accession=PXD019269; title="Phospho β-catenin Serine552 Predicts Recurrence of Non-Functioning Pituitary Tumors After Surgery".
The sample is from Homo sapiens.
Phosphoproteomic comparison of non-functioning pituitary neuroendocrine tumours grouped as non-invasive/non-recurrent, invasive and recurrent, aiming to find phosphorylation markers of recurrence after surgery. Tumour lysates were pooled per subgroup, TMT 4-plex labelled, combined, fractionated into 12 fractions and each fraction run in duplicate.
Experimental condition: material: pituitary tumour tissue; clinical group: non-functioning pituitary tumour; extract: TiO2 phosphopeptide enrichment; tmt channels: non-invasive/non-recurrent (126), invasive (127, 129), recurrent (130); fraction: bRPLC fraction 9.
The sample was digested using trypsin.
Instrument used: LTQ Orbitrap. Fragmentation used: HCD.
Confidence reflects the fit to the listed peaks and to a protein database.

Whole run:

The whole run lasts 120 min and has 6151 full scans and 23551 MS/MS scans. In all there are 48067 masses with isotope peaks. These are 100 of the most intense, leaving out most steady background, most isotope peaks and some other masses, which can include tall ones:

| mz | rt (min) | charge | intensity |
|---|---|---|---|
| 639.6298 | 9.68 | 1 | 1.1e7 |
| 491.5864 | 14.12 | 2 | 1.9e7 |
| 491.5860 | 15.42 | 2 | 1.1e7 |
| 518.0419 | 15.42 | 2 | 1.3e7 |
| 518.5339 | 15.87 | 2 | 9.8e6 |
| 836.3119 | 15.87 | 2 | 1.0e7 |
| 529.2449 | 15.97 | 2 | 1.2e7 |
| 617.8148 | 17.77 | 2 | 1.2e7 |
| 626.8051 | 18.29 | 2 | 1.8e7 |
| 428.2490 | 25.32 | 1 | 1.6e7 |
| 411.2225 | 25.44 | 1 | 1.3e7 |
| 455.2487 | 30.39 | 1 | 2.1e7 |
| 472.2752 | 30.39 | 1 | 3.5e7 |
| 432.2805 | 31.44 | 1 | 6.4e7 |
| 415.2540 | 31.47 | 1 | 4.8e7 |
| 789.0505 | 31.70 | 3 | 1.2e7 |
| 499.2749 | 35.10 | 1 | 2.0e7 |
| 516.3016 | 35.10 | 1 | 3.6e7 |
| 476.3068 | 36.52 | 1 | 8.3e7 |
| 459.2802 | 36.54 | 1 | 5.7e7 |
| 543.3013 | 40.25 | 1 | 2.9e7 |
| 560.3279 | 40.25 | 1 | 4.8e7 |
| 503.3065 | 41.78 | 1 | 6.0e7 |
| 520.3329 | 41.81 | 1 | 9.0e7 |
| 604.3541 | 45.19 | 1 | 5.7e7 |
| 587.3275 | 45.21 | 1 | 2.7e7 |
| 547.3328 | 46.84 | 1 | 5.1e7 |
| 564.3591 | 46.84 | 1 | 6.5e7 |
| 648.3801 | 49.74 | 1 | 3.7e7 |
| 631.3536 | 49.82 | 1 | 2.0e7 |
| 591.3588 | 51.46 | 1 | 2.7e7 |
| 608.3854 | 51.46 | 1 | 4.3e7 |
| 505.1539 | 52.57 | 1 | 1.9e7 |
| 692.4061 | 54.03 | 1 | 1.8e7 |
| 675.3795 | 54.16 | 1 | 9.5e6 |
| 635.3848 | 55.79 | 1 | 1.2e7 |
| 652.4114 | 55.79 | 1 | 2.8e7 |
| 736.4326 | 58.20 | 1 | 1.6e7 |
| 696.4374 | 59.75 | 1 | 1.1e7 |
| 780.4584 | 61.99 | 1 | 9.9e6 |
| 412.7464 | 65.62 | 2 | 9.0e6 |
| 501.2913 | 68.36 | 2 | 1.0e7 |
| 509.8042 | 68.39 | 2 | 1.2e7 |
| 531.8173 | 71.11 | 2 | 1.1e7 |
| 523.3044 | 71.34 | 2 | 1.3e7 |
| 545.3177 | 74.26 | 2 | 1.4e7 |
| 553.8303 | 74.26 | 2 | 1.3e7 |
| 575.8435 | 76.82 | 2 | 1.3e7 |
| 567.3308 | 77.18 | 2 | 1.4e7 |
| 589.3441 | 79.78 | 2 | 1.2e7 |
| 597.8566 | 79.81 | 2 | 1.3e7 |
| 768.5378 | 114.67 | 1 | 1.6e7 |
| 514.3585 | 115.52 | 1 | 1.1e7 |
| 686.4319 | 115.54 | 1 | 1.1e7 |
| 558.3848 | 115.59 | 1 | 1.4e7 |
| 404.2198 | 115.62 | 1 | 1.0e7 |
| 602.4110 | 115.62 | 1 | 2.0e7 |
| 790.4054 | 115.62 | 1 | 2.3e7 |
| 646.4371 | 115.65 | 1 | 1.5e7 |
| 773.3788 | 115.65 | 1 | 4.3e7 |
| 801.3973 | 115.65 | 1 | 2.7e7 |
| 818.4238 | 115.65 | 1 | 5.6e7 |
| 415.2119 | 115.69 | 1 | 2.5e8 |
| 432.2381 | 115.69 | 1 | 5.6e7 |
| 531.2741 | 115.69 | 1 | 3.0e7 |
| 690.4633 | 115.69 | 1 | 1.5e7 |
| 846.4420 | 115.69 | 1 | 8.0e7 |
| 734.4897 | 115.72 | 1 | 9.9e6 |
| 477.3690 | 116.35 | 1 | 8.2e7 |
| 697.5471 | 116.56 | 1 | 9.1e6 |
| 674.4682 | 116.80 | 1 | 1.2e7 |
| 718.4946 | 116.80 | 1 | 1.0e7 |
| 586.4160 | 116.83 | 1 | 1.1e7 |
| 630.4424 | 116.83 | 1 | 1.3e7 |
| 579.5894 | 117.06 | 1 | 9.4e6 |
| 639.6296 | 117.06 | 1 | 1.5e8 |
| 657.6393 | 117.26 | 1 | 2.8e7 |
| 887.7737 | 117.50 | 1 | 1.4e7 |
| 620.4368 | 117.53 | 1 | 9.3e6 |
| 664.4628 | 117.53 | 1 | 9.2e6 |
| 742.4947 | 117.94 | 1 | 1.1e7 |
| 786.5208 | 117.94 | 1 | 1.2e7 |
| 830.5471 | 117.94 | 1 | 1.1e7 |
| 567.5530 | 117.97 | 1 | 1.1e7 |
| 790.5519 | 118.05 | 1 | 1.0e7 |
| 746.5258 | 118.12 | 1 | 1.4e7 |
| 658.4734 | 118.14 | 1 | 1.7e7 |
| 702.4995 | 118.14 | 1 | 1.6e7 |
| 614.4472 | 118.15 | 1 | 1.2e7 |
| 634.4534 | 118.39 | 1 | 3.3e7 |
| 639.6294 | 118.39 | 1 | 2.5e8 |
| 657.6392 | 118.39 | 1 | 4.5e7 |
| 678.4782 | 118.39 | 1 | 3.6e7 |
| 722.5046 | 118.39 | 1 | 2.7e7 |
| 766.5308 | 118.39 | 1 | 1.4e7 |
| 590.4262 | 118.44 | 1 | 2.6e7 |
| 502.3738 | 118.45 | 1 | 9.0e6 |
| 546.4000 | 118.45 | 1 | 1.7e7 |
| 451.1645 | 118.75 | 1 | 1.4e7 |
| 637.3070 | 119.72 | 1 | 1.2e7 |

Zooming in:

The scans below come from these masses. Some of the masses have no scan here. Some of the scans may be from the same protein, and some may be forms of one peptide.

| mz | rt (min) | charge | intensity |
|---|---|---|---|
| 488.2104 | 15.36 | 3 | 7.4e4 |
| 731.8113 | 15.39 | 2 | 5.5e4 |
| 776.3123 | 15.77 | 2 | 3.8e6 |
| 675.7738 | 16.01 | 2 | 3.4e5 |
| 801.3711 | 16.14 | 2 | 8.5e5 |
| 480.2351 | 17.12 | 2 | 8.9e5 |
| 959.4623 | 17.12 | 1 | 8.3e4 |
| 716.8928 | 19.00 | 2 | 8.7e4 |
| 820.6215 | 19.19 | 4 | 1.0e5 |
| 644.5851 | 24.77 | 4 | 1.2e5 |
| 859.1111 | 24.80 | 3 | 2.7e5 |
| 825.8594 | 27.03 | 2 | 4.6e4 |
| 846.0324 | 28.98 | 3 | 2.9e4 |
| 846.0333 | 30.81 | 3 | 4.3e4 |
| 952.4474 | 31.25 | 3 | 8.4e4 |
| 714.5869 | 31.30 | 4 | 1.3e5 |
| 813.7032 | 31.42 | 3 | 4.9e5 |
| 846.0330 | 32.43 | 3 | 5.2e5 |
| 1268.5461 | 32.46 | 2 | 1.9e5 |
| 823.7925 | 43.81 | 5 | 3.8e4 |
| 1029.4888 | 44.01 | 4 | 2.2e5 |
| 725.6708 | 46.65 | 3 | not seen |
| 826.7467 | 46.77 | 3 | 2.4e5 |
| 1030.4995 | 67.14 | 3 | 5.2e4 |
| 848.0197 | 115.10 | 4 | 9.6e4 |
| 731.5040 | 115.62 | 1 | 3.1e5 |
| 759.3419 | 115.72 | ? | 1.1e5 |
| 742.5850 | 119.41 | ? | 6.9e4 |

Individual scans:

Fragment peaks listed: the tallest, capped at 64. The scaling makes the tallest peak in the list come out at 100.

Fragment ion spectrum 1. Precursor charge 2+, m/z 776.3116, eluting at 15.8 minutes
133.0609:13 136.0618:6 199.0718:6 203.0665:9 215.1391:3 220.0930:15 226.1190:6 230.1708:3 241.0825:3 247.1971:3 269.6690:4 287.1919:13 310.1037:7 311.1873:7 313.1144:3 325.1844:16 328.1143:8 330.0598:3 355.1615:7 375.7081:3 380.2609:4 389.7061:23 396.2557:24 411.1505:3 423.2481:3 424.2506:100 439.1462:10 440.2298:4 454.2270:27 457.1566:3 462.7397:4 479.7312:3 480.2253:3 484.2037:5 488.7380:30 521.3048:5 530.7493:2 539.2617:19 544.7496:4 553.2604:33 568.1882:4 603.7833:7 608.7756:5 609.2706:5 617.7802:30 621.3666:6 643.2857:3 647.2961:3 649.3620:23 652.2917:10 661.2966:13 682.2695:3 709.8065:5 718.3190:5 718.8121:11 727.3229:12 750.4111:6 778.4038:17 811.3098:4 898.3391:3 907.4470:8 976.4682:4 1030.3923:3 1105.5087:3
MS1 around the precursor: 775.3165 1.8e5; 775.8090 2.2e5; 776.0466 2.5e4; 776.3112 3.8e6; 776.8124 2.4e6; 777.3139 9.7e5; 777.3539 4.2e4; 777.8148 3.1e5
Assigned peaks:
- y_1 +N, 133.0609
- y_2 +S, 220.0930
- b_1 +[TMT6plex]-G, 287.1919
- b_2 +H, 424.2506
- b_3 +P, 521.3048
- b_4 +Q, 649.3620
- b_5 +E, 778.4038
- b_5++, 389.7061
- b_6 +E, 907.4470
- b_6++, 454.2270
- y_2-NH3, 203.0665
- y_9-H3PO4, 1030.3923
- b_7-H3PO4, 976.4682
- b_7-H3PO4++, 488.7380
- b_8-H3PO4, 1105.5087
- b_8-H3PO4++, 553.2604
- b_9-H3PO4++, 617.7802
- b_10-H3PO4++, 661.2966
- a_2, 396.2557
- a_4, 621.3666
- a_5, 750.4111
- p-H3PO4++, 727.3229
- internal PQ, 226.1190
- internal PQE, 355.1615
- internal PQEE, 484.2037
- intact tag, 230.1708
Putative IDs:
- [TMT6plex]-GHPQEES[Phospho]EESN (99%)
Protein: Secretogranin-1 (CHGB, P05060)

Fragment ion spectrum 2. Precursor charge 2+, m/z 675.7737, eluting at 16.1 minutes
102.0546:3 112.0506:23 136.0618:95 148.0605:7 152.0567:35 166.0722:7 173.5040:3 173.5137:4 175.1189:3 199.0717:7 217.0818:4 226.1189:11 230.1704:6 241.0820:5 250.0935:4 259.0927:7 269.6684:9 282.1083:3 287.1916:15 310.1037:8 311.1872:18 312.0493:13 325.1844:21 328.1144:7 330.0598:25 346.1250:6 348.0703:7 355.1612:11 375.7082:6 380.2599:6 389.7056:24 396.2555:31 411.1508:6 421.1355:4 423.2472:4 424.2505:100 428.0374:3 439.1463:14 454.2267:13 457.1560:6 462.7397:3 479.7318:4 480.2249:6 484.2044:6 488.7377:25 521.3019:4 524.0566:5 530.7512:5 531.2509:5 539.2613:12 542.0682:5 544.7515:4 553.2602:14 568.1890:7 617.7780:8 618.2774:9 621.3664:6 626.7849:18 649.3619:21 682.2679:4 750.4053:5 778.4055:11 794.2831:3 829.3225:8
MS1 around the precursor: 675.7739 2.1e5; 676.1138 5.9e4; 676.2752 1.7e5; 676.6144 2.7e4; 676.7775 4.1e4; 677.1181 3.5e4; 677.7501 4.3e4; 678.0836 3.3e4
Compared with scan 1, the neutral mass is about 201.08 Da lighter. The peaks in common include scan 1's b_1, b_2, b_3, b_4, b_5, b_5++ and b_6++.
Assigned peaks:
- y_1 +E, 148.0605
- b_1 +[TMT6plex]-G, 287.1916
- b_2 +H, 424.2505
- b_3 +P, 521.3019
- b_4 +Q, 649.3619
- b_4++, 325.1844
- b_5 +E, 778.4055
- b_5++, 389.7056
- b_6++ +E, 454.2267
- y_2-H2O, 259.0927
- y_3-H3PO4, 346.1250
- y_7-H3PO4, 829.3225
- b_7-H3PO4++, 488.7377
- b_8-H3PO4++, 553.2602
- a_2, 396.2555
- a_4, 621.3664
- a_5, 750.4053
- p-H3PO4++, 626.7849
- internal PQ, 226.1189
- internal PQE, 355.1612
- internal PQEE, 484.2044
- imm E, 102.0546
- intact tag, 230.1704
Putative IDs:
- [TMT6plex]-GHPQEES[Phospho]EE (99%)
Protein: Secretogranin-1 (CHGB, P05060)

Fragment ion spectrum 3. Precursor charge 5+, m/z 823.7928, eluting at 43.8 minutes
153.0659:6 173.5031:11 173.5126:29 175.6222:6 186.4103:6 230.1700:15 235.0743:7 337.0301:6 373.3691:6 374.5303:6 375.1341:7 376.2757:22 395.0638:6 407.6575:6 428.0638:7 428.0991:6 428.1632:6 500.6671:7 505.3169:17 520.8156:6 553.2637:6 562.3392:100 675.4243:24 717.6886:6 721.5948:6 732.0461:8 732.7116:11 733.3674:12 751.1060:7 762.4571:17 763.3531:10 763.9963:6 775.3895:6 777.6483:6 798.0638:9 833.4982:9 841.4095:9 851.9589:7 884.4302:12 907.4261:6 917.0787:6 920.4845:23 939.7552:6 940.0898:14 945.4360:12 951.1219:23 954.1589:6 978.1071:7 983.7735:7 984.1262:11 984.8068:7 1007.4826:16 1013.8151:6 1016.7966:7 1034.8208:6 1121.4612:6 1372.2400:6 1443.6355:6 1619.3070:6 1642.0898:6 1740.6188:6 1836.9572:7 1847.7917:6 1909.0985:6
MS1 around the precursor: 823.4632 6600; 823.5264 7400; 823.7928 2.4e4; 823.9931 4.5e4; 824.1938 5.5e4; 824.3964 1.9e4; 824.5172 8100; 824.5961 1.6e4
Assigned peaks:
- y_1 +K[TMT6plex], 376.2757
- y_2 +E, 505.3169
- y_3 +G, 562.3392
- y_4 +L, 675.4243
- y_5 +S, 762.4571
- y_6 +A, 833.4982
- b_6, 733.3674
- b_13++, 851.9589
- b_14++ +H, 920.4845
- b_17+++ +PQE, 732.0461
- intact tag, 230.1700
Putative IDs:
- [TMT6plex]-SSQGGSLPSEEK[TMT6plex]GHPQEESEESNVS[Phospho]M[Oxidation]ASLGEK[TMT6plex] (30%)
- [TMT6plex]-SSQGGSLPSEEK[TMT6plex]GHPQEESEES[Phospho]NVSM[Oxidation]ASLGEK[TMT6plex] (30%)
- [TMT6plex]-SSQGGSLPSEEK[TMT6plex]GHPQEES[Phospho]EESNVSM[Oxidation]ASLGEK[TMT6plex] (25%)
Same sequence; the site is what is uncertain.
Protein: Secretogranin-1 (CHGB, P05060)

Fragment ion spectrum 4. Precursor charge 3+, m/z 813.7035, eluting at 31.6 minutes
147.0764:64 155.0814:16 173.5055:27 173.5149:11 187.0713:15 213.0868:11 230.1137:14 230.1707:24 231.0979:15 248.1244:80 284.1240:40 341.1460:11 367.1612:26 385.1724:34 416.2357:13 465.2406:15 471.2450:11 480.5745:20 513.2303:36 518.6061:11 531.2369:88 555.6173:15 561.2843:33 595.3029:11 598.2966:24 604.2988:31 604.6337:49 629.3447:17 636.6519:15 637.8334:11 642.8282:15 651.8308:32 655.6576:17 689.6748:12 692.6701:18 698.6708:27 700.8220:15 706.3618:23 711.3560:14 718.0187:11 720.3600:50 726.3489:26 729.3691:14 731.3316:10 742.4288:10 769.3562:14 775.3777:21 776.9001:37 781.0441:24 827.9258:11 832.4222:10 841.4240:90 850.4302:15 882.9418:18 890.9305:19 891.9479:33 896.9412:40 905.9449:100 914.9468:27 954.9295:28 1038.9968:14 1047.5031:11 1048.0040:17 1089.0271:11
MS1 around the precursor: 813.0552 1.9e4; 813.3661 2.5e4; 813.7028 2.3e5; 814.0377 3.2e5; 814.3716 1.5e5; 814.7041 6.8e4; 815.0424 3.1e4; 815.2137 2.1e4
Assigned peaks:
- y_1 +Q, 147.0764
- y_2 +T, 248.1244
- y_5 +PGE, 531.2369
- y_12++, 827.9258
- b_2 +[TMT6plex]-GE, 416.2357
- b_8++, 700.8220
- b_9++ +H, 769.3562
- b_12++ +LEE, 954.9295
- y_2-H2O, 230.1137
- y_2-NH3, 231.0979
- y_5-H2O, 513.2303
- b_8-H3PO4++, 651.8308
- b_9-H3PO4++, 720.3600
- b_10-H3PO4++, 776.9001
- b_11-H3PO4++, 841.4240
- b_12-H3PO4++, 905.9449
- b_15-H3PO4++, 1047.5031
- p-H3PO4+++, 781.0441
- internal PG, 155.0814
- internal GE, 187.0713
- internal EPG, 284.1240
- internal PGET, 385.1724
- intact tag, 230.1707
- b_15-H3PO4++ 13C, 1048.0040
Putative IDs:
- [TMT6plex]-GEDS[Phospho]SEEK[TMT6plex]HLEEPGETQ (60%)
- [TMT6plex]-GEDSS[Phospho]EEK[TMT6plex]HLEEPGETQ (40%)
Same sequence; the site is what is uncertain.
Protein: Secretogranin-1 (CHGB, P05060)

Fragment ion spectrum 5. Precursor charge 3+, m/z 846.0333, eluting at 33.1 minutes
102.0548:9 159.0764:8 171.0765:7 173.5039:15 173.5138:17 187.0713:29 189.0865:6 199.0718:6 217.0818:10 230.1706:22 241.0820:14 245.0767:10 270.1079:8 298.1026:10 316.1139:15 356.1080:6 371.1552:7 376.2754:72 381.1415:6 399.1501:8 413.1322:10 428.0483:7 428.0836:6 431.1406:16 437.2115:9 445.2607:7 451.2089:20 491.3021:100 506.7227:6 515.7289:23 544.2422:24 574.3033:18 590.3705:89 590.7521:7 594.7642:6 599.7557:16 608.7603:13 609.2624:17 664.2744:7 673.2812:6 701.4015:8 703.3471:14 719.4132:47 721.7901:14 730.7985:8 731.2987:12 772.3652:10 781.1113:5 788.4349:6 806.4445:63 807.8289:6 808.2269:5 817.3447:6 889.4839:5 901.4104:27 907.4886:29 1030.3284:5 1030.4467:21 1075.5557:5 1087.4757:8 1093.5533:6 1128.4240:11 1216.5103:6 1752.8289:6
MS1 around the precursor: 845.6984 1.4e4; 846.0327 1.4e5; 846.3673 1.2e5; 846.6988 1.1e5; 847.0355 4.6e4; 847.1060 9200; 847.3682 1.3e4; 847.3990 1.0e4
Assigned peaks:
- y_1 +K[TMT6plex], 376.2754
- y_2 +D, 491.3021
- y_3 +V, 590.3705
- y_4 +E, 719.4132
- y_5 +S, 806.4445
- y_6 +T, 907.4886
- y_8 +DA, 1093.5533
- b_2 +[TMT6plex]-SQ, 445.2607
- b_3 +E, 574.3033
- b_4 +E, 703.3471
- b_7 +S[Phospho]EE, 1128.4240
- y_4-H2O, 701.4015
- y_5-H2O, 788.4349
- y_6-H2O, 889.4839
- y_8-H2O, 1075.5557
- b_5-H3PO4, 772.3652
- b_6-H3PO4, 901.4104
- b_7-H3PO4, 1030.4467
- b_8-H3PO4, 1087.4757
- b_9-H3PO4, 1216.5103
- internal EG-CO, 159.0764
- internal TS-H2O, 171.0765
- internal EG, 187.0713
- internal TS, 189.0865
- internal SE-H2O, 199.0718
- internal SE, 217.0818
- internal ED, 245.0767
- internal EEG-H2O, 298.1026
- internal EEG, 316.1139
- internal GEED, 431.1406
- imm E, 102.0548
- intact tag, 230.1706
Putative IDs:
- [TMT6plex]-SQEES[Phospho]EEGEEDATSEVDK[TMT6plex] (99%)
Protein: Secretogranin-1 (CHGB, P05060)

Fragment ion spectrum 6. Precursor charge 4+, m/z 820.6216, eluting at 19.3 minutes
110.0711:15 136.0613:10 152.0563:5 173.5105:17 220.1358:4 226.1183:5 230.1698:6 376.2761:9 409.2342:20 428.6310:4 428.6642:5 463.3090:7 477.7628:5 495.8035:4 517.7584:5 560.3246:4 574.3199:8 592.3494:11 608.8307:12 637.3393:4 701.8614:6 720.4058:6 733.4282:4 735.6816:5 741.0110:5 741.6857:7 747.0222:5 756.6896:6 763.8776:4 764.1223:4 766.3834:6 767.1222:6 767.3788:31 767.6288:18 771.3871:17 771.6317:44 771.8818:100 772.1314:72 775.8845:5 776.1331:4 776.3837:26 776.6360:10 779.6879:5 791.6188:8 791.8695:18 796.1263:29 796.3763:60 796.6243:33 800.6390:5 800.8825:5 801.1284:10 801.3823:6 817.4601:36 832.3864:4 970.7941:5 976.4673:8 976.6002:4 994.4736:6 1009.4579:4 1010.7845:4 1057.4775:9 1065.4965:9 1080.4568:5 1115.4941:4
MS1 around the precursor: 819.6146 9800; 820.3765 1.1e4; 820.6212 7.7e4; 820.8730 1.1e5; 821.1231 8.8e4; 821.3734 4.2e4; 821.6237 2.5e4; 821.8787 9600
Assigned peaks:
- y_1 +K[TMT6plex], 376.2761
- y_2 +S, 463.3090
- y_3 +E, 592.3494
- y_4 +Q, 720.4058
- y_5 +P, 817.4601
- y_5++, 409.2342
- y_6++ +H, 477.7628
- b_6++, 574.3199
- b_7-H3PO4++, 608.8307
- b_8-H3PO4++, 637.3393
- b_9-H3PO4++, 701.8614
- b_10-H3PO4++, 766.3834
- b_15-H3PO4++, 1057.4775
- p-H3PO4++++, 796.1263
- imm H, 110.0711
- intact tag, 230.1698
- p-H3PO4++++ 13C, 796.3763
- p-H3PO4++++ 13C2, 796.6243
Putative IDs:
- [TMT6plex]-EK[TMT6plex]SSQES[Phospho]GEETGS[Phospho]QENHPQESK[TMT6plex] (45%)
- [TMT6plex]-EK[TMT6plex]SSQES[Phospho]GEET[Phospho]GSQENHPQESK[TMT6plex] (20%)
- [TMT6plex]-EK[TMT6plex]SS[Phospho]QESGEETGS[Phospho]QENHPQESK[TMT6plex] (10%)
- [TMT6plex]-EK[TMT6plex]S[Phospho]SQESGEETGS[Phospho]QENHPQESK[TMT6plex] (10%)
Same sequence; the site is what is uncertain.
Protein: Secretogranin-1 (CHGB, P05060)

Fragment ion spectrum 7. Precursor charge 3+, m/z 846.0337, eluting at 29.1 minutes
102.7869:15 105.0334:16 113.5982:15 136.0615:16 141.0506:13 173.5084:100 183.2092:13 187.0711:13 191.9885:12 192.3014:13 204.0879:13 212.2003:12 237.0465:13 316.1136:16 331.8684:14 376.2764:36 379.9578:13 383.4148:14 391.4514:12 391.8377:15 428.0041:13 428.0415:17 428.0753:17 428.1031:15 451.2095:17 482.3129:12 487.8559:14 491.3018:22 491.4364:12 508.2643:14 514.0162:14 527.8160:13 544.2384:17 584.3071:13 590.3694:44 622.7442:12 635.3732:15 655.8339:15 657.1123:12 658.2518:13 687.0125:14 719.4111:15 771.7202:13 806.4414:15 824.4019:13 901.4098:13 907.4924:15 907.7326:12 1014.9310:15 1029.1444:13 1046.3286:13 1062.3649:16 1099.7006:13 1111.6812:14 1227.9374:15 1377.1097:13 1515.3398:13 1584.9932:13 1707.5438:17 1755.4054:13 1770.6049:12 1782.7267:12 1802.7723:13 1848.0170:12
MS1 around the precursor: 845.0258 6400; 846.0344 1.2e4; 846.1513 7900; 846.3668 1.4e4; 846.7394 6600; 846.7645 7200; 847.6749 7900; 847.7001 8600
The same precursor as scan 5, but 4 min earlier. The peaks in common include scan 5's y_1, y_2, y_3, y_4, y_5 and y_6.
Assigned peaks:
- y_1 +K[TMT6plex], 376.2764
- y_2 +D, 491.3018
- y_3 +V, 590.3694
- y_4 +E, 719.4111
- y_5 +S, 806.4414
- y_6 +T, 907.4924
- b_6-H3PO4, 901.4098
Putative IDs:
- [TMT6plex]-SQEES[Phospho]EEGEEDATSEVDK[TMT6plex] (70%)
- [TMT6plex]-S[Phospho]QEESEEGEEDATSEVDK[TMT6plex] (20%)
Same sequence; the site is what is uncertain.
Protein: Secretogranin-1 (CHGB, P05060)

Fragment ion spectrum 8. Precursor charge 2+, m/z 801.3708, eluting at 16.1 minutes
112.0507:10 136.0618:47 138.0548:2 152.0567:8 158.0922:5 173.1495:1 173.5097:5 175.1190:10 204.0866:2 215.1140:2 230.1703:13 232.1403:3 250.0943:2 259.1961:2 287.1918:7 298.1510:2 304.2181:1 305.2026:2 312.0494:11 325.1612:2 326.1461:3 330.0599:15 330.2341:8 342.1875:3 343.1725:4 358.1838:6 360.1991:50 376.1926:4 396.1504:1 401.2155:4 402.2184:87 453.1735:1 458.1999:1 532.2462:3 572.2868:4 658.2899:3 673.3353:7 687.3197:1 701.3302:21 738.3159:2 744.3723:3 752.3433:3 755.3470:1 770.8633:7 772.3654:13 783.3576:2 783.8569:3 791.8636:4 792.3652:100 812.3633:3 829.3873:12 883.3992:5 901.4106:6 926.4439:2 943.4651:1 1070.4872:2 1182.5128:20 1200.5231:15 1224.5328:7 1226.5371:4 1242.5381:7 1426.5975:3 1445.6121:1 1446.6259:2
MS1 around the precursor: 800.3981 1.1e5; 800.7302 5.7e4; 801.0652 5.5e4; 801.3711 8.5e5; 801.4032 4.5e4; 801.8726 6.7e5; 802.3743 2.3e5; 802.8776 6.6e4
Assigned peaks:
- y_1 +R, 175.1190
- y_2 +G, 232.1403
- y_3 +Q, 360.1991
- y_5 +GD, 532.2462
- y_9, 901.4106
- y_12 +P[Oxidation]GE, 1200.5231
- b_1 +[TMT6plex]-G, 287.1918
- b_2 +D, 402.2184
- b_4 +P[Oxidation]G, 572.2868
- b_5 +E, 701.3302
- b_6 +A, 772.3654
- b_7 +G, 829.3873
- b_9 +P[Oxidation]Q, 1070.4872
- b_11 +GD, 1242.5381
- y_1-NH3, 158.0922
- y_2-NH3, 215.1140
- y_3-H2O, 342.1875
- y_3-NH3, 343.1725
- y_4-NH3, 458.1999
- y_7-H2O, 755.3470
- y_8-H2O, 812.3633
- y_9-H2O, 883.3992
- y_12-H2O, 1182.5128
- b_11-H2O, 1224.5328
- a_1, 259.1961
- a_5, 673.3353
- a_6, 744.3723
- p-H2O++, 792.3652
- intact tag, 230.1703
Putative IDs:
- [TMT6plex]-GDP[Oxidation]GEAGP[Oxidation]QGDQGR (75%)
Protein: Collagen alpha-1(VI) chain (COL6A1, P12109), if the peptide is right

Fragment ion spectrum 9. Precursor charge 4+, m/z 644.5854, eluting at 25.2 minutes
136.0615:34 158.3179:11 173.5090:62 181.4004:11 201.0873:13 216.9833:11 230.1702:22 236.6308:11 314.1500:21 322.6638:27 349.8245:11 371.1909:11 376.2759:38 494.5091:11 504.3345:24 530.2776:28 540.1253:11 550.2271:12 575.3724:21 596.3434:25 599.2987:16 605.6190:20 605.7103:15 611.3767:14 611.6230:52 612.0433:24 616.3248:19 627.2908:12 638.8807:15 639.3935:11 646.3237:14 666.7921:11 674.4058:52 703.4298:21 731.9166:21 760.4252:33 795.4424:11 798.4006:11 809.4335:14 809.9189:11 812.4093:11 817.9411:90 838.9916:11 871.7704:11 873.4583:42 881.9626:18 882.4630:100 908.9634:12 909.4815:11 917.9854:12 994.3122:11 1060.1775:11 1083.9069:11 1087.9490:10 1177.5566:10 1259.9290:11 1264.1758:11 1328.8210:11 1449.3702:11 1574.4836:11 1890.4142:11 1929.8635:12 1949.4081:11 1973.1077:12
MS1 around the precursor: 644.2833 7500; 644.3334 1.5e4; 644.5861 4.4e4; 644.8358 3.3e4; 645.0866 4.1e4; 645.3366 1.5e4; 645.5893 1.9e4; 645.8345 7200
Assigned peaks:
- y_1 +K[TMT6plex], 376.2759
- y_2 +Q, 504.3345
- y_3 +A, 575.3724
- y_4 +Q, 703.4298
- y_7++ +K[TMT6plex]TD, 638.8807
- y_8++ +A, 674.4058
- y_9++ +D, 731.9166
- y_10++ +G, 760.4252
- y_11++ +N[Deamidated], 817.9411
- y_12++ +E, 882.4630
- y_13++ +A, 917.9854
- b_3 +[TMT6plex]-EGN, 530.2776
- b_6 +NPA, 812.4093
- y_11-NH3++, 809.4335
- y_12-H2O++, 873.4583
- b_4-NH3, 627.2908
- internal AE, 201.0873
- intact tag, 230.1702
Putative IDs:
- [TMT6plex]-EGNNPAEN[Deamidated]GDAK[TMT6plex]TDQAQK[TMT6plex] (99%)
Protein: Non-histone chromosomal protein HMG-17 (HMGN2, P05204)

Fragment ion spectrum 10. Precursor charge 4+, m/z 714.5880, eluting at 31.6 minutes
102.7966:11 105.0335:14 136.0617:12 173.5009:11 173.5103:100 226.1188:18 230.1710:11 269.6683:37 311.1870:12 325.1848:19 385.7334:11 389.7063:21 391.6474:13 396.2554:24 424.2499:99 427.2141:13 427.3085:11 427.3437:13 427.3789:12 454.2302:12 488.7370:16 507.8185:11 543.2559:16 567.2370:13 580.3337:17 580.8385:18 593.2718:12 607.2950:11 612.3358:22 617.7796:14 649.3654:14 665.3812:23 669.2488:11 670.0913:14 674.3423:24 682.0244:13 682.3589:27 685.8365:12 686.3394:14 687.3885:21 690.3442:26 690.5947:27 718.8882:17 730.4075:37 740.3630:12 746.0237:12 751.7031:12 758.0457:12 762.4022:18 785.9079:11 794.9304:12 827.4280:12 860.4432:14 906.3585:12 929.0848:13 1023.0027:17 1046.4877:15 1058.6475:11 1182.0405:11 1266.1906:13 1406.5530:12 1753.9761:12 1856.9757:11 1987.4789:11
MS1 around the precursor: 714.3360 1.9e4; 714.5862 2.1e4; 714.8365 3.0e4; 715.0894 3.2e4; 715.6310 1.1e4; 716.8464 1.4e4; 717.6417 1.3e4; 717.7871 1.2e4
Compared with scan 1, the neutral mass is about 1303.71 Da heavier. Shared peaks include that scan's b_2, b_4, b_5++ and b_6++.
Assigned peaks:
- y_9++, 612.3358
- y_11++ +NV, 718.8882
- y_12++ +S, 762.4022
- b_2 +[TMT6plex]-GH, 424.2499
- b_4 +PQ, 649.3654
- b_4++, 325.1848
- b_5++ +E, 389.7063
- b_6++ +E, 454.2302
- y_9-CH4SO++, 580.3337
- y_12-CH4SO++, 730.4075
- b_7-H3PO4++, 488.7370
- b_9-H3PO4++, 617.7796
- a_2, 396.2554
- intact tag, 230.1710
- y_9-CH4SO++ 13C, 580.8385
Putative IDs:
- [TMT6plex]-GHPQEES[Phospho]EESNVSM[Oxidation]ASLGEK[TMT6plex]R (90%)
Protein: Secretogranin-1 (CHGB, P05060)

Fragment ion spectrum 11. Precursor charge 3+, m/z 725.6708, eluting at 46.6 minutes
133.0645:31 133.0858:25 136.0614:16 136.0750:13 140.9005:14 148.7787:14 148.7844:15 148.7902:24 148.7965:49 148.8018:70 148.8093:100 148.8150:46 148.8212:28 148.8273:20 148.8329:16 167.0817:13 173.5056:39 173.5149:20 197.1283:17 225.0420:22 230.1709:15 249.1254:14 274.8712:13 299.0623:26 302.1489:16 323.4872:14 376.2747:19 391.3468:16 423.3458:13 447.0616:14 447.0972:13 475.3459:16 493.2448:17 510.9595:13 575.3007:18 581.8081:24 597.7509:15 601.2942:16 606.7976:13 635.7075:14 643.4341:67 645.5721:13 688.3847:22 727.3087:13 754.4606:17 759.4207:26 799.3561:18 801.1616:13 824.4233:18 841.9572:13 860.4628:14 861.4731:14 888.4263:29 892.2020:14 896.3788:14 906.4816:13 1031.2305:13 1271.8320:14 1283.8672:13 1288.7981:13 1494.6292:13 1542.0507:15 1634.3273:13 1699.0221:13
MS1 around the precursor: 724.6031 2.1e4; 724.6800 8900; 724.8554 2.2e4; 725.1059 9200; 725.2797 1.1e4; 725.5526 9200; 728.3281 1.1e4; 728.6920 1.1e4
Assigned peaks:
- y_8, 888.4263
- y_9++ +P, 493.2448
- b_4, 575.3007
- b_5 +L, 688.3847
- b_6 +A, 759.4207
- b_7 +T, 860.4628
- y_8-CH4SO, 824.4233
- imm Y, 136.0750
- intact tag, 230.1709
- b_7 13C, 861.4731
Putative IDs:
- [TMT6plex]-SNSGLATY[Phospho]SPPM[Oxidation]GPVSER (45%)
- [TMT6plex]-SNSGLATYS[Phospho]PPM[Oxidation]GPVSER (45%)
Same sequence; the site is what is uncertain.
Protein: Neurofibromin (NF1, P21359)

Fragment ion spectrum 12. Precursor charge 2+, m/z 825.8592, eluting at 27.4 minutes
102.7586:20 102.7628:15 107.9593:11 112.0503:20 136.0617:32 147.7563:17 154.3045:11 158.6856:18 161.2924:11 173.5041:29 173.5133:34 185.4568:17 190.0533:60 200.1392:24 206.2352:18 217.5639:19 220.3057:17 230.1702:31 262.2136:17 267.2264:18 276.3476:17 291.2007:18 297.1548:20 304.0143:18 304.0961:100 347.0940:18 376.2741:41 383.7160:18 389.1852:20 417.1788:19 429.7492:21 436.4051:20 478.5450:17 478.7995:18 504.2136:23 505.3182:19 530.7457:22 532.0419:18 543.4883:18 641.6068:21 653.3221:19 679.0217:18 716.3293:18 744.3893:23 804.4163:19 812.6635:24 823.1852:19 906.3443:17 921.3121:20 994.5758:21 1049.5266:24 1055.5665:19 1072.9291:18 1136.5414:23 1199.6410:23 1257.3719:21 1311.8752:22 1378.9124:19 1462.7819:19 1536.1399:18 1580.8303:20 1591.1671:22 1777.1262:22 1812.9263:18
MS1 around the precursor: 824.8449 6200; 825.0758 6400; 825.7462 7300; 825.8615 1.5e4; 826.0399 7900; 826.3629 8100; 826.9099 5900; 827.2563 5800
Assigned peaks:
- y_1 +K[TMT6plex], 376.2741
- y_2 +E, 505.3182
- y_7++, 530.7457
- b_1 +[Acetyl]-M[Oxidation], 190.0533
- b_2 +N, 304.0961
- b_3 +L, 417.1788
- b_4 +S, 504.2136
- y_5-H3PO4, 804.4163
- y_8-H3PO4, 1049.5266
- a_3, 389.1852
- intact tag, 230.1702
Putative IDs:
- [Acetyl]-M[Oxidation]NLSSASS[Phospho]TEEK[TMT6plex] (50%)
- [Acetyl]-M[Oxidation]NLSSASST[Phospho]EEK[TMT6plex] (25%)
- [Acetyl]-M[Oxidation]NLSSAS[Phospho]STEEK[TMT6plex] (15%)
Same sequence; the site is what is uncertain.
Protein: Nucleoplasmin-2 (NPM2, Q86SE8)

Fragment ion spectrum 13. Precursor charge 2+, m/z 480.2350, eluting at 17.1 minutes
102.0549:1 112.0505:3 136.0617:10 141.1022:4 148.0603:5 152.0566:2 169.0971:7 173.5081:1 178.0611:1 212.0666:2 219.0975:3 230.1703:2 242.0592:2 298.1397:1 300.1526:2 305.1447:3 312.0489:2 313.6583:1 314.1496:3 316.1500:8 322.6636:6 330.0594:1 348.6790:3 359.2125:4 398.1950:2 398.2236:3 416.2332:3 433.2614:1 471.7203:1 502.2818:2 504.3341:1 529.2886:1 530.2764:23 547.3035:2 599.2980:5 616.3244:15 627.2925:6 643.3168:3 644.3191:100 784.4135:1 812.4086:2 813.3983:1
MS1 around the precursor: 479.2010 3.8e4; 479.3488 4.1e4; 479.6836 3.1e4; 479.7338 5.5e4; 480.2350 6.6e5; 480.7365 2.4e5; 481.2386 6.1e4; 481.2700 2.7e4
Assigned peaks:
- y_1 +E, 148.0603
- y_2 +A, 219.0975
- y_3 +P, 316.1500
- b_1 +[TMT6plex]-E, 359.2125
- b_2 +G, 416.2332
- b_3 +N, 530.2764
- b_4 +N, 644.3191
- b_6 +PA, 812.4086
- y_3-H2O, 298.1397
- b_2-H2O, 398.2236
- b_4-NH3, 627.2925
- a_3, 502.2818
- a_4, 616.3244
- a_6, 784.4135
- p-NH3++, 471.7203
- internal PA-CO, 141.1022
- internal PA, 169.0971
- imm E, 102.0549
- intact tag, 230.1703
Putative IDs:
- [TMT6plex]-EGNNPAE (99%)
Protein: Non-histone chromosomal protein HMG-17 (HMGN2, P05204)

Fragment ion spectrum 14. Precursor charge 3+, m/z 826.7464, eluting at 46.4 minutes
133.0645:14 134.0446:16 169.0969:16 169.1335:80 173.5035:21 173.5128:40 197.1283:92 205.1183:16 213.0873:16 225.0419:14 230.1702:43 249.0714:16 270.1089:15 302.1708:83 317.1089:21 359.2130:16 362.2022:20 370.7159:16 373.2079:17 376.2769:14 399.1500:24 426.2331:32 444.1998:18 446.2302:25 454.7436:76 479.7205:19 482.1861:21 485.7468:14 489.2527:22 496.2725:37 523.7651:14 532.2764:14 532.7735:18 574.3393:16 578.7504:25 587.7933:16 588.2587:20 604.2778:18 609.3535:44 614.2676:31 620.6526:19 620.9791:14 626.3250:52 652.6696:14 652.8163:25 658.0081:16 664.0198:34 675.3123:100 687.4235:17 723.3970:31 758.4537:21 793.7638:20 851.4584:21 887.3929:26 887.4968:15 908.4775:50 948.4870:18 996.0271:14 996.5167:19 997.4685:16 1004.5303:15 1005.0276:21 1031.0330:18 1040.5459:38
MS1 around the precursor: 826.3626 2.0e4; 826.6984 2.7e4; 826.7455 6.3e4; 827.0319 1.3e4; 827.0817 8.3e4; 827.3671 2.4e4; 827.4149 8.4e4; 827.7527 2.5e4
Assigned peaks:
- y_2 +VS, 205.1183
- y_3 +P, 302.1708
- y_4 +A, 373.2079
- b_1 +[TMT6plex]-E, 359.2130
- b_2 +H, 496.2725
- b_3 +L, 609.3535
- b_4 +N, 723.3970
- b_4++, 362.2022
- b_5 +Q, 851.4584
- b_5++, 426.2331
- b_6 +G, 908.4775
- b_6++, 454.7436
- b_6-NH3++, 446.2302
- b_7-H3PO4++, 489.2527
- b_8-H3PO4++, 532.7735
- b_14-H3PO4++, 1004.5303
- internal TDK[TMT6plex], 574.3393
- internal TDK[TMT6plex]L, 687.4235
- intact tag, 230.1702
- b_14-H3PO4++ 13C, 1005.0276
Putative IDs:
- [TMT6plex]-EHLNQGS[Phospho]SQETDK[TMT6plex]LAPVS (75%)
- [TMT6plex]-EHLNQGSS[Phospho]QETDK[TMT6plex]LAPVS (15%)
- [TMT6plex]-EHLNQGSSQET[Phospho]DK[TMT6plex]LAPVS (10%)
Same sequence; the site is what is uncertain.
Protein: Secretogranin-2 (SCG2, P13521)

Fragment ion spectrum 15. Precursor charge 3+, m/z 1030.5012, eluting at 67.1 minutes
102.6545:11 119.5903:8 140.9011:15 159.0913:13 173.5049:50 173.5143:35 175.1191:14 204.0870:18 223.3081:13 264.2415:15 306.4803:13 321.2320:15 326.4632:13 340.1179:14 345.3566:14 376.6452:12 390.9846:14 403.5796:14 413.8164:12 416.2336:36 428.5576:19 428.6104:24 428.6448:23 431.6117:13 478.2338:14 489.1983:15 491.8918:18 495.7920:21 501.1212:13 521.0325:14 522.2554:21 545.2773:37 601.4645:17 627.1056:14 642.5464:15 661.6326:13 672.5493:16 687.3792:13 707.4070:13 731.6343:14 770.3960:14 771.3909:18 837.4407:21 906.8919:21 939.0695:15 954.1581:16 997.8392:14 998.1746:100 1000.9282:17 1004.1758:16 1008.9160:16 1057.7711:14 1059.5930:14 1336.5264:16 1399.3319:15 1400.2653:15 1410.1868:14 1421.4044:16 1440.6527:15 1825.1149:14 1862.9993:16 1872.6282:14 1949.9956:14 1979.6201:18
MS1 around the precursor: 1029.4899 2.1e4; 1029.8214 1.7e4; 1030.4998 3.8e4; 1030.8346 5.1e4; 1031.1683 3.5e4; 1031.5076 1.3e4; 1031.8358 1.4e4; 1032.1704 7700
Assigned peaks:
- y_1 +R, 175.1191
- y_6++, 495.7920
- b_2 +[TMT6plex]-AD, 416.2336
- b_3 +E, 545.2773
- b_5 +PQ, 770.3960
- y_7-H3PO4, 1059.5930
- y_10-H3PO4++, 687.3792
- p-H3PO4+++, 997.8392
- imm W, 159.0913
Putative IDs:
- [TMT6plex]-ADEPQWSLYPSDSQVS[Phospho]EEVK[TMT6plex]TR (45%)
- [TMT6plex]-ADEPQWSLYPSDSQVSEEVK[TMT6plex]T[Phospho]R (40%)
Same sequence; the site is what is uncertain.
Protein: Secretogranin-1 (CHGB, P05060)

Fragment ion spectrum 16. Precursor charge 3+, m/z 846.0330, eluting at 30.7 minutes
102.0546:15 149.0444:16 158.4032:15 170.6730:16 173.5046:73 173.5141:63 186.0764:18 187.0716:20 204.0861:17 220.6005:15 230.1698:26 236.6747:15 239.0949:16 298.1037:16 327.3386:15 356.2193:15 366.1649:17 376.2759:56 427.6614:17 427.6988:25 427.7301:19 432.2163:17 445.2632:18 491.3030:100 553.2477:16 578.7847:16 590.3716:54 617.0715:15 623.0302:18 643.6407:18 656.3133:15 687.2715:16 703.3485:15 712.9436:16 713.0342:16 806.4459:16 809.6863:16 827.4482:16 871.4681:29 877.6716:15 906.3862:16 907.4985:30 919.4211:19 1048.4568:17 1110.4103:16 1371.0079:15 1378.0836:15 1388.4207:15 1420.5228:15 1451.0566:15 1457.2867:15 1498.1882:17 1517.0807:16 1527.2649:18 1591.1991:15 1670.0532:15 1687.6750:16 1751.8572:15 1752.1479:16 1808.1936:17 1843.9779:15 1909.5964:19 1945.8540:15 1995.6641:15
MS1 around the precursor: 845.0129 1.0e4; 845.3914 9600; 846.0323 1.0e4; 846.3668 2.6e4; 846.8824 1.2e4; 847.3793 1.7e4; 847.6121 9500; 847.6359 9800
Same precursor as scan 5, but 2 min earlier. A modification may sit on another residue here, which would move the fragments between the two sites. Shared peaks include that scan's b_2, b_4, y_1, y_2, y_3 and y_5.
Assigned peaks:
- y_1 +K[TMT6plex], 376.2759
- y_2 +D, 491.3030
- y_3 +V, 590.3716
- y_5 +SE, 806.4459
- b_2 +[TMT6plex]-SQ, 445.2632
- b_4 +EE, 703.3485
- b_6 +SE, 919.4211
- b_7 +E, 1048.4568
- imm E, 102.0546
- intact tag, 230.1698
Putative IDs:
- [TMT6plex]-SQEESEEGEEDAT[Phospho]SEVDK[TMT6plex] (80%)
Protein: Secretogranin-1 (CHGB, P05060), if the peptide is right

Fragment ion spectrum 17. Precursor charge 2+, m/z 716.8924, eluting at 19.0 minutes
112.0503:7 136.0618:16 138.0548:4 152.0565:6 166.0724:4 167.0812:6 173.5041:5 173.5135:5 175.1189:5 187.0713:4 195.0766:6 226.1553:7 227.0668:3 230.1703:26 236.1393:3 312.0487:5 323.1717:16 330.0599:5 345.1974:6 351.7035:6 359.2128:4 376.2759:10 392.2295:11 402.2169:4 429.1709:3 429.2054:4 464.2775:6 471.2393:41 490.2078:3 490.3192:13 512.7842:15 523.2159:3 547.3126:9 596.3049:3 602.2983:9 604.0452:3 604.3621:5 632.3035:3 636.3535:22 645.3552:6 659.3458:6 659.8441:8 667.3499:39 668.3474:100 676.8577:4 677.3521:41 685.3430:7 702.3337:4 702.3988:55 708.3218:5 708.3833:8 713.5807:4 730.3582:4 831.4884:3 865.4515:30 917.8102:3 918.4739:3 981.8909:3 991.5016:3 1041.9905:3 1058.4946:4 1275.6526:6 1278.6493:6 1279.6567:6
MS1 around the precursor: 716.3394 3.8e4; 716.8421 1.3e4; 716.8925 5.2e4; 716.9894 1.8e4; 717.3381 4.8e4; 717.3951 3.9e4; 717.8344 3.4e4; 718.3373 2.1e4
Assigned peaks:
- y_1 +K[TMT6plex], 376.2759
- y_2 +N, 490.3192
- y_3 +N, 604.3621
- y_5 +QV, 831.4884
- b_1 +[TMT6plex]-E, 359.2128
- b_3 +QD, 602.2983
- b_4 +Q, 730.3582
- p-NH3++, 708.3833
- intact tag, 230.1703
Putative IDs:
- [TMT6plex]-EQDQVNNK[TMT6plex] (90%)
Protein: Antigen peptide transporter 2 (TAP2, Q03519)

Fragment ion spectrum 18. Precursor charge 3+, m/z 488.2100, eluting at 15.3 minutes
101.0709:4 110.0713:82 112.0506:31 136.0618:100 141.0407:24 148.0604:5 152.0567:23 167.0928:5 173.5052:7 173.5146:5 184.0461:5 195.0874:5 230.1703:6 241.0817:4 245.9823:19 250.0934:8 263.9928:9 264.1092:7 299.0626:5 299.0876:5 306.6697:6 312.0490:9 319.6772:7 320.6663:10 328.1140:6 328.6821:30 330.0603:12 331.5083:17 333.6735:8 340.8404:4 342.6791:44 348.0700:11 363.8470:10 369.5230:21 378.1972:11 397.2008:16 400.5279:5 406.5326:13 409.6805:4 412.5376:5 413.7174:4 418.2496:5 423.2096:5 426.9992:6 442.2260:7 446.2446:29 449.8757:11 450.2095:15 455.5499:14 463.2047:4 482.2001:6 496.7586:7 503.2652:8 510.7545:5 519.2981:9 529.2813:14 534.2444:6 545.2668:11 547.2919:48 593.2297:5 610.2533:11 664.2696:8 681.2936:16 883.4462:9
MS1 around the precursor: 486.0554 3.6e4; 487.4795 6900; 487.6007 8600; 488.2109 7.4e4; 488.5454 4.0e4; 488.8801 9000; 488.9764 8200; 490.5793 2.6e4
Assigned peaks:
- y_1 +E, 148.0604
- b_2 +[TMT6plex]-SE, 446.2446
- b_3 +T, 547.2919
- b_4++ +H, 342.6791
- b_5++ +A, 378.1972
- b_6++ +A, 413.7174
- b_7 +G, 883.4462
- b_7++, 442.2260
- b_8++ +H, 510.7545
- y_6-H3PO4, 610.2533
- y_7-H3PO4, 681.2936
- y_8-H3PO4++, 409.6805
- b_3-H2O, 529.2813
- b_4-H2O++, 333.6735
- b_9-H3PO4++, 545.2668
- a_2, 418.2496
- a_3, 519.2981
- p-H3PO4+++, 455.5499
- imm Q, 101.0709
- imm H, 110.0713
- intact tag, 230.1703
Putative IDs:
- [TMT6plex]-SETHAAGHS[Phospho]QE (99%)
Protein: Secretogranin-1 (CHGB, P05060)

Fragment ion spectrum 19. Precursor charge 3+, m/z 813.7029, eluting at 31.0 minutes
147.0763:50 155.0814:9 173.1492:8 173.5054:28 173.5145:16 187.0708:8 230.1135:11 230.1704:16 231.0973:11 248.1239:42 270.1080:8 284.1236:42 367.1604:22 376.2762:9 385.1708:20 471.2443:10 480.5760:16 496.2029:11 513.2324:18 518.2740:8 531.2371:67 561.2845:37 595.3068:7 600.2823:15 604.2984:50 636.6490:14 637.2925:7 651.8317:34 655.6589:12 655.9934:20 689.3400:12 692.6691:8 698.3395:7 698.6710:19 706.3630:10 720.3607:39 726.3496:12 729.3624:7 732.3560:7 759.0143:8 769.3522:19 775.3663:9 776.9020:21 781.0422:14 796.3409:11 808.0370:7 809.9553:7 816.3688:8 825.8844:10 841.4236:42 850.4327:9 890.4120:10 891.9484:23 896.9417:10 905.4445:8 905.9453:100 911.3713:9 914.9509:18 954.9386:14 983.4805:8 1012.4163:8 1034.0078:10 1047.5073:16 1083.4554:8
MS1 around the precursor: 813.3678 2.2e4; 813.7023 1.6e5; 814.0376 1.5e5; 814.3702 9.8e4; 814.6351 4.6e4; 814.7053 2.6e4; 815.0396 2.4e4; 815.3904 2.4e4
Assigned peaks:
- y_1 +Q, 147.0763
- y_2 +T, 248.1239
- y_5 +PGE, 531.2371
- b_9++, 769.3522
- b_10++ +L, 825.8844
- b_11++ +E, 890.4120
- b_12++ +E, 954.9386
- y_2-H2O, 230.1135
- y_2-NH3, 231.0973
- y_5-H2O, 513.2324
- b_4-H3PO4, 600.2823
- b_6-H3PO4, 816.3688
- b_8-H3PO4++, 651.8317
- b_9-H3PO4++, 720.3607
- b_10-H3PO4++, 776.9020
- b_11-H3PO4++, 841.4236
- b_12-H3PO4++, 905.9453
- b_15-H3PO4++, 1047.5073
- p-H3PO4+++, 781.0422
- p-NH3+++, 808.0370
- internal PG, 155.0814
- internal GE, 187.0708
- internal EPG, 284.1236
- internal PGET, 385.1708
- intact tag, 230.1704
Putative IDs:
- [TMT6plex]-GEDS[Phospho]SEEK[TMT6plex]HLEEPGETQ (75%)
- [TMT6plex]-GEDSS[Phospho]EEK[TMT6plex]HLEEPGETQ (20%)
Same sequence; the site is what is uncertain.
Protein: Secretogranin-1 (CHGB, P05060)

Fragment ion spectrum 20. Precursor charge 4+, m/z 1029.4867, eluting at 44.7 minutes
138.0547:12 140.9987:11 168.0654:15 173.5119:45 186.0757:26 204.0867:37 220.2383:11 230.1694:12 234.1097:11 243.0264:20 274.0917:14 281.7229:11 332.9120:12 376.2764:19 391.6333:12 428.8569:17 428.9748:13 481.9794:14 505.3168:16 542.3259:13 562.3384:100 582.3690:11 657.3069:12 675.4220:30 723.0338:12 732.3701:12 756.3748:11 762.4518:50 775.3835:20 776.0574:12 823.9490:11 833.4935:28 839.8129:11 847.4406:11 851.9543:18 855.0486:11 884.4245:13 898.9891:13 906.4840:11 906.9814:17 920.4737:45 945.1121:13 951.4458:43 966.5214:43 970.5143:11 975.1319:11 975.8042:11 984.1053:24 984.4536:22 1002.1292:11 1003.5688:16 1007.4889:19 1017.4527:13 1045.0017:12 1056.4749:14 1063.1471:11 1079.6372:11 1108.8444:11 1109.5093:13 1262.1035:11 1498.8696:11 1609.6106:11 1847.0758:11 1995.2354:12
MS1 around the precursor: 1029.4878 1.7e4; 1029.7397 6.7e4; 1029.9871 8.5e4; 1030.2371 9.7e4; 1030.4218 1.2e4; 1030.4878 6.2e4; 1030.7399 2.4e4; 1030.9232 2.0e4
Assigned peaks:
- y_1 +K[TMT6plex], 376.2764
- y_2 +E, 505.3168
- y_3 +G, 562.3384
- y_4 +L, 675.4220
- y_5 +S, 762.4518
- y_6 +A, 833.4935
- b_13++, 851.9543
- b_14++ +H, 920.4737
- intact tag, 230.1694
Putative IDs:
- [TMT6plex]-SSQGGSLPSEEK[TMT6plex]GHPQEESEESNVS[Phospho]M[Oxidation]ASLGEK[TMT6plex] (30%)
- [TMT6plex]-SSQGGSLPSEEK[TMT6plex]GHPQEES[Phospho]EESNVSM[Oxidation]ASLGEK[TMT6plex] (25%)
- [TMT6plex]-SSQGGSLPSEEK[TMT6plex]GHPQEESEES[Phospho]NVSM[Oxidation]ASLGEK[TMT6plex] (25%)
Same sequence; the site is what is uncertain.
Protein: Secretogranin-1 (CHGB, P05060), if the peptide is right

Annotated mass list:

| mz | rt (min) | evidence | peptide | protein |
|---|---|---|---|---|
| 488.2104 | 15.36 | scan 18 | [TMT6plex]-SETHAAGHS[Phospho]QE | CHGB |
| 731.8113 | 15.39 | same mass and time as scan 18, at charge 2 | [TMT6plex]-SETHAAGHS[Phospho]QE | CHGB |
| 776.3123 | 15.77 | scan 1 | [TMT6plex]-GHPQEES[Phospho]EESN | CHGB |
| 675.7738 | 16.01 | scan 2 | [TMT6plex]-GHPQEES[Phospho]EE | CHGB |
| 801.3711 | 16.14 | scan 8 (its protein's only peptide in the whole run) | [TMT6plex]-GDP[Oxidation]GEAGP[Oxidation]QGDQGR (uncertain) | COL6A1, if the peptide is right (rests on one peptide) |
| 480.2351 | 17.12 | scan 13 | [TMT6plex]-EGNNPAE | HMGN2 |
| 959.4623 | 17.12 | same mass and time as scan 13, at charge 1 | [TMT6plex]-EGNNPAE | HMGN2 |
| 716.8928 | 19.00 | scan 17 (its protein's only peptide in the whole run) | [TMT6plex]-EQDQVNNK[TMT6plex] | TAP2 (rests on one peptide) |
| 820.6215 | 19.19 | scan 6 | [TMT6plex]-EK[TMT6plex]SSQES[Phospho]GEETGS[Phospho]QENHPQESK[TMT6plex] (site uncertain) | CHGB |
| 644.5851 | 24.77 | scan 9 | [TMT6plex]-EGNNPAEN[Deamidated]GDAK[TMT6plex]TDQAQK[TMT6plex] | HMGN2 |
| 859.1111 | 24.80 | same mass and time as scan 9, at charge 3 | [TMT6plex]-EGNNPAEN[Deamidated]GDAK[TMT6plex]TDQAQK[TMT6plex] | HMGN2 |
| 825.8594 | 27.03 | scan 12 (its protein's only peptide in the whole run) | [Acetyl]-M[Oxidation]NLSSASS[Phospho]TEEK[TMT6plex] (site uncertain) | NPM2 (rests on one peptide) |
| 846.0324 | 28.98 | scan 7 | [TMT6plex]-SQEES[Phospho]EEGEEDATSEVDK[TMT6plex] (site uncertain) | CHGB |
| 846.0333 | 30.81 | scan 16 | [TMT6plex]-SQEESEEGEEDAT[Phospho]SEVDK[TMT6plex] (uncertain) | CHGB, if the peptide is right |
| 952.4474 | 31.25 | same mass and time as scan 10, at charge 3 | [TMT6plex]-GHPQEES[Phospho]EESNVSM[Oxidation]ASLGEK[TMT6plex]R | CHGB |
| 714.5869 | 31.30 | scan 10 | [TMT6plex]-GHPQEES[Phospho]EESNVSM[Oxidation]ASLGEK[TMT6plex]R | CHGB |
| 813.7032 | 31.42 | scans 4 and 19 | [TMT6plex]-GEDS[Phospho]SEEK[TMT6plex]HLEEPGETQ (site uncertain) | CHGB |
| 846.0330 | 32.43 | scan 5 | [TMT6plex]-SQEES[Phospho]EEGEEDATSEVDK[TMT6plex] | CHGB |
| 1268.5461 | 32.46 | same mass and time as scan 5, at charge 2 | [TMT6plex]-SQEES[Phospho]EEGEEDATSEVDK[TMT6plex] | CHGB |
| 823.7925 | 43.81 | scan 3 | [TMT6plex]-SSQGGSLPSEEK[TMT6plex]GHPQEESEESNVS[Phospho]M[Oxidation]ASLGEK[TMT6plex] (site uncertain) | CHGB |
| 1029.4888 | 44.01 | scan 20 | [TMT6plex]-SSQGGSLPSEEK[TMT6plex]GHPQEESEESNVS[Phospho]M[Oxidation]ASLGEK[TMT6plex] (only a guess) | CHGB, if the peptide is right |
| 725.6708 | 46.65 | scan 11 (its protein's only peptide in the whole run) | [TMT6plex]-SNSGLATY[Phospho]SPPM[Oxidation]GPVSER (site uncertain) | NF1 (rests on one peptide) |
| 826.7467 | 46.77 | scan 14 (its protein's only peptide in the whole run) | [TMT6plex]-EHLNQGS[Phospho]SQETDK[TMT6plex]LAPVS (site uncertain) | SCG2 (rests on one peptide) |
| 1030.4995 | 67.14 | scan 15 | [TMT6plex]-ADEPQWSLYPSDSQVS[Phospho]EEVK[TMT6plex]TR (site uncertain) | CHGB |
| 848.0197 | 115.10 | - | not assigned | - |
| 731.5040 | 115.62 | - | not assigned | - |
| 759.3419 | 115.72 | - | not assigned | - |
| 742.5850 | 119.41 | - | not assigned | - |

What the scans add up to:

- Scans 1, 2, 3, 4, 5, 6, 7, 10, 15, 18 and 19: 9 peptides of Secretogranin-1 (CHGB, P05060). These scans cover residues 134-155, 179-195, 217-227, 233-254, 259-276 and 293-325 of its 677 residues. Scans 16 and 20 may belong here too.
- Scans 9 and 13: 2 peptides of Non-histone chromosomal protein HMG-17 (HMGN2, P05204). These scans cover residues 65-82 of its 90 residues.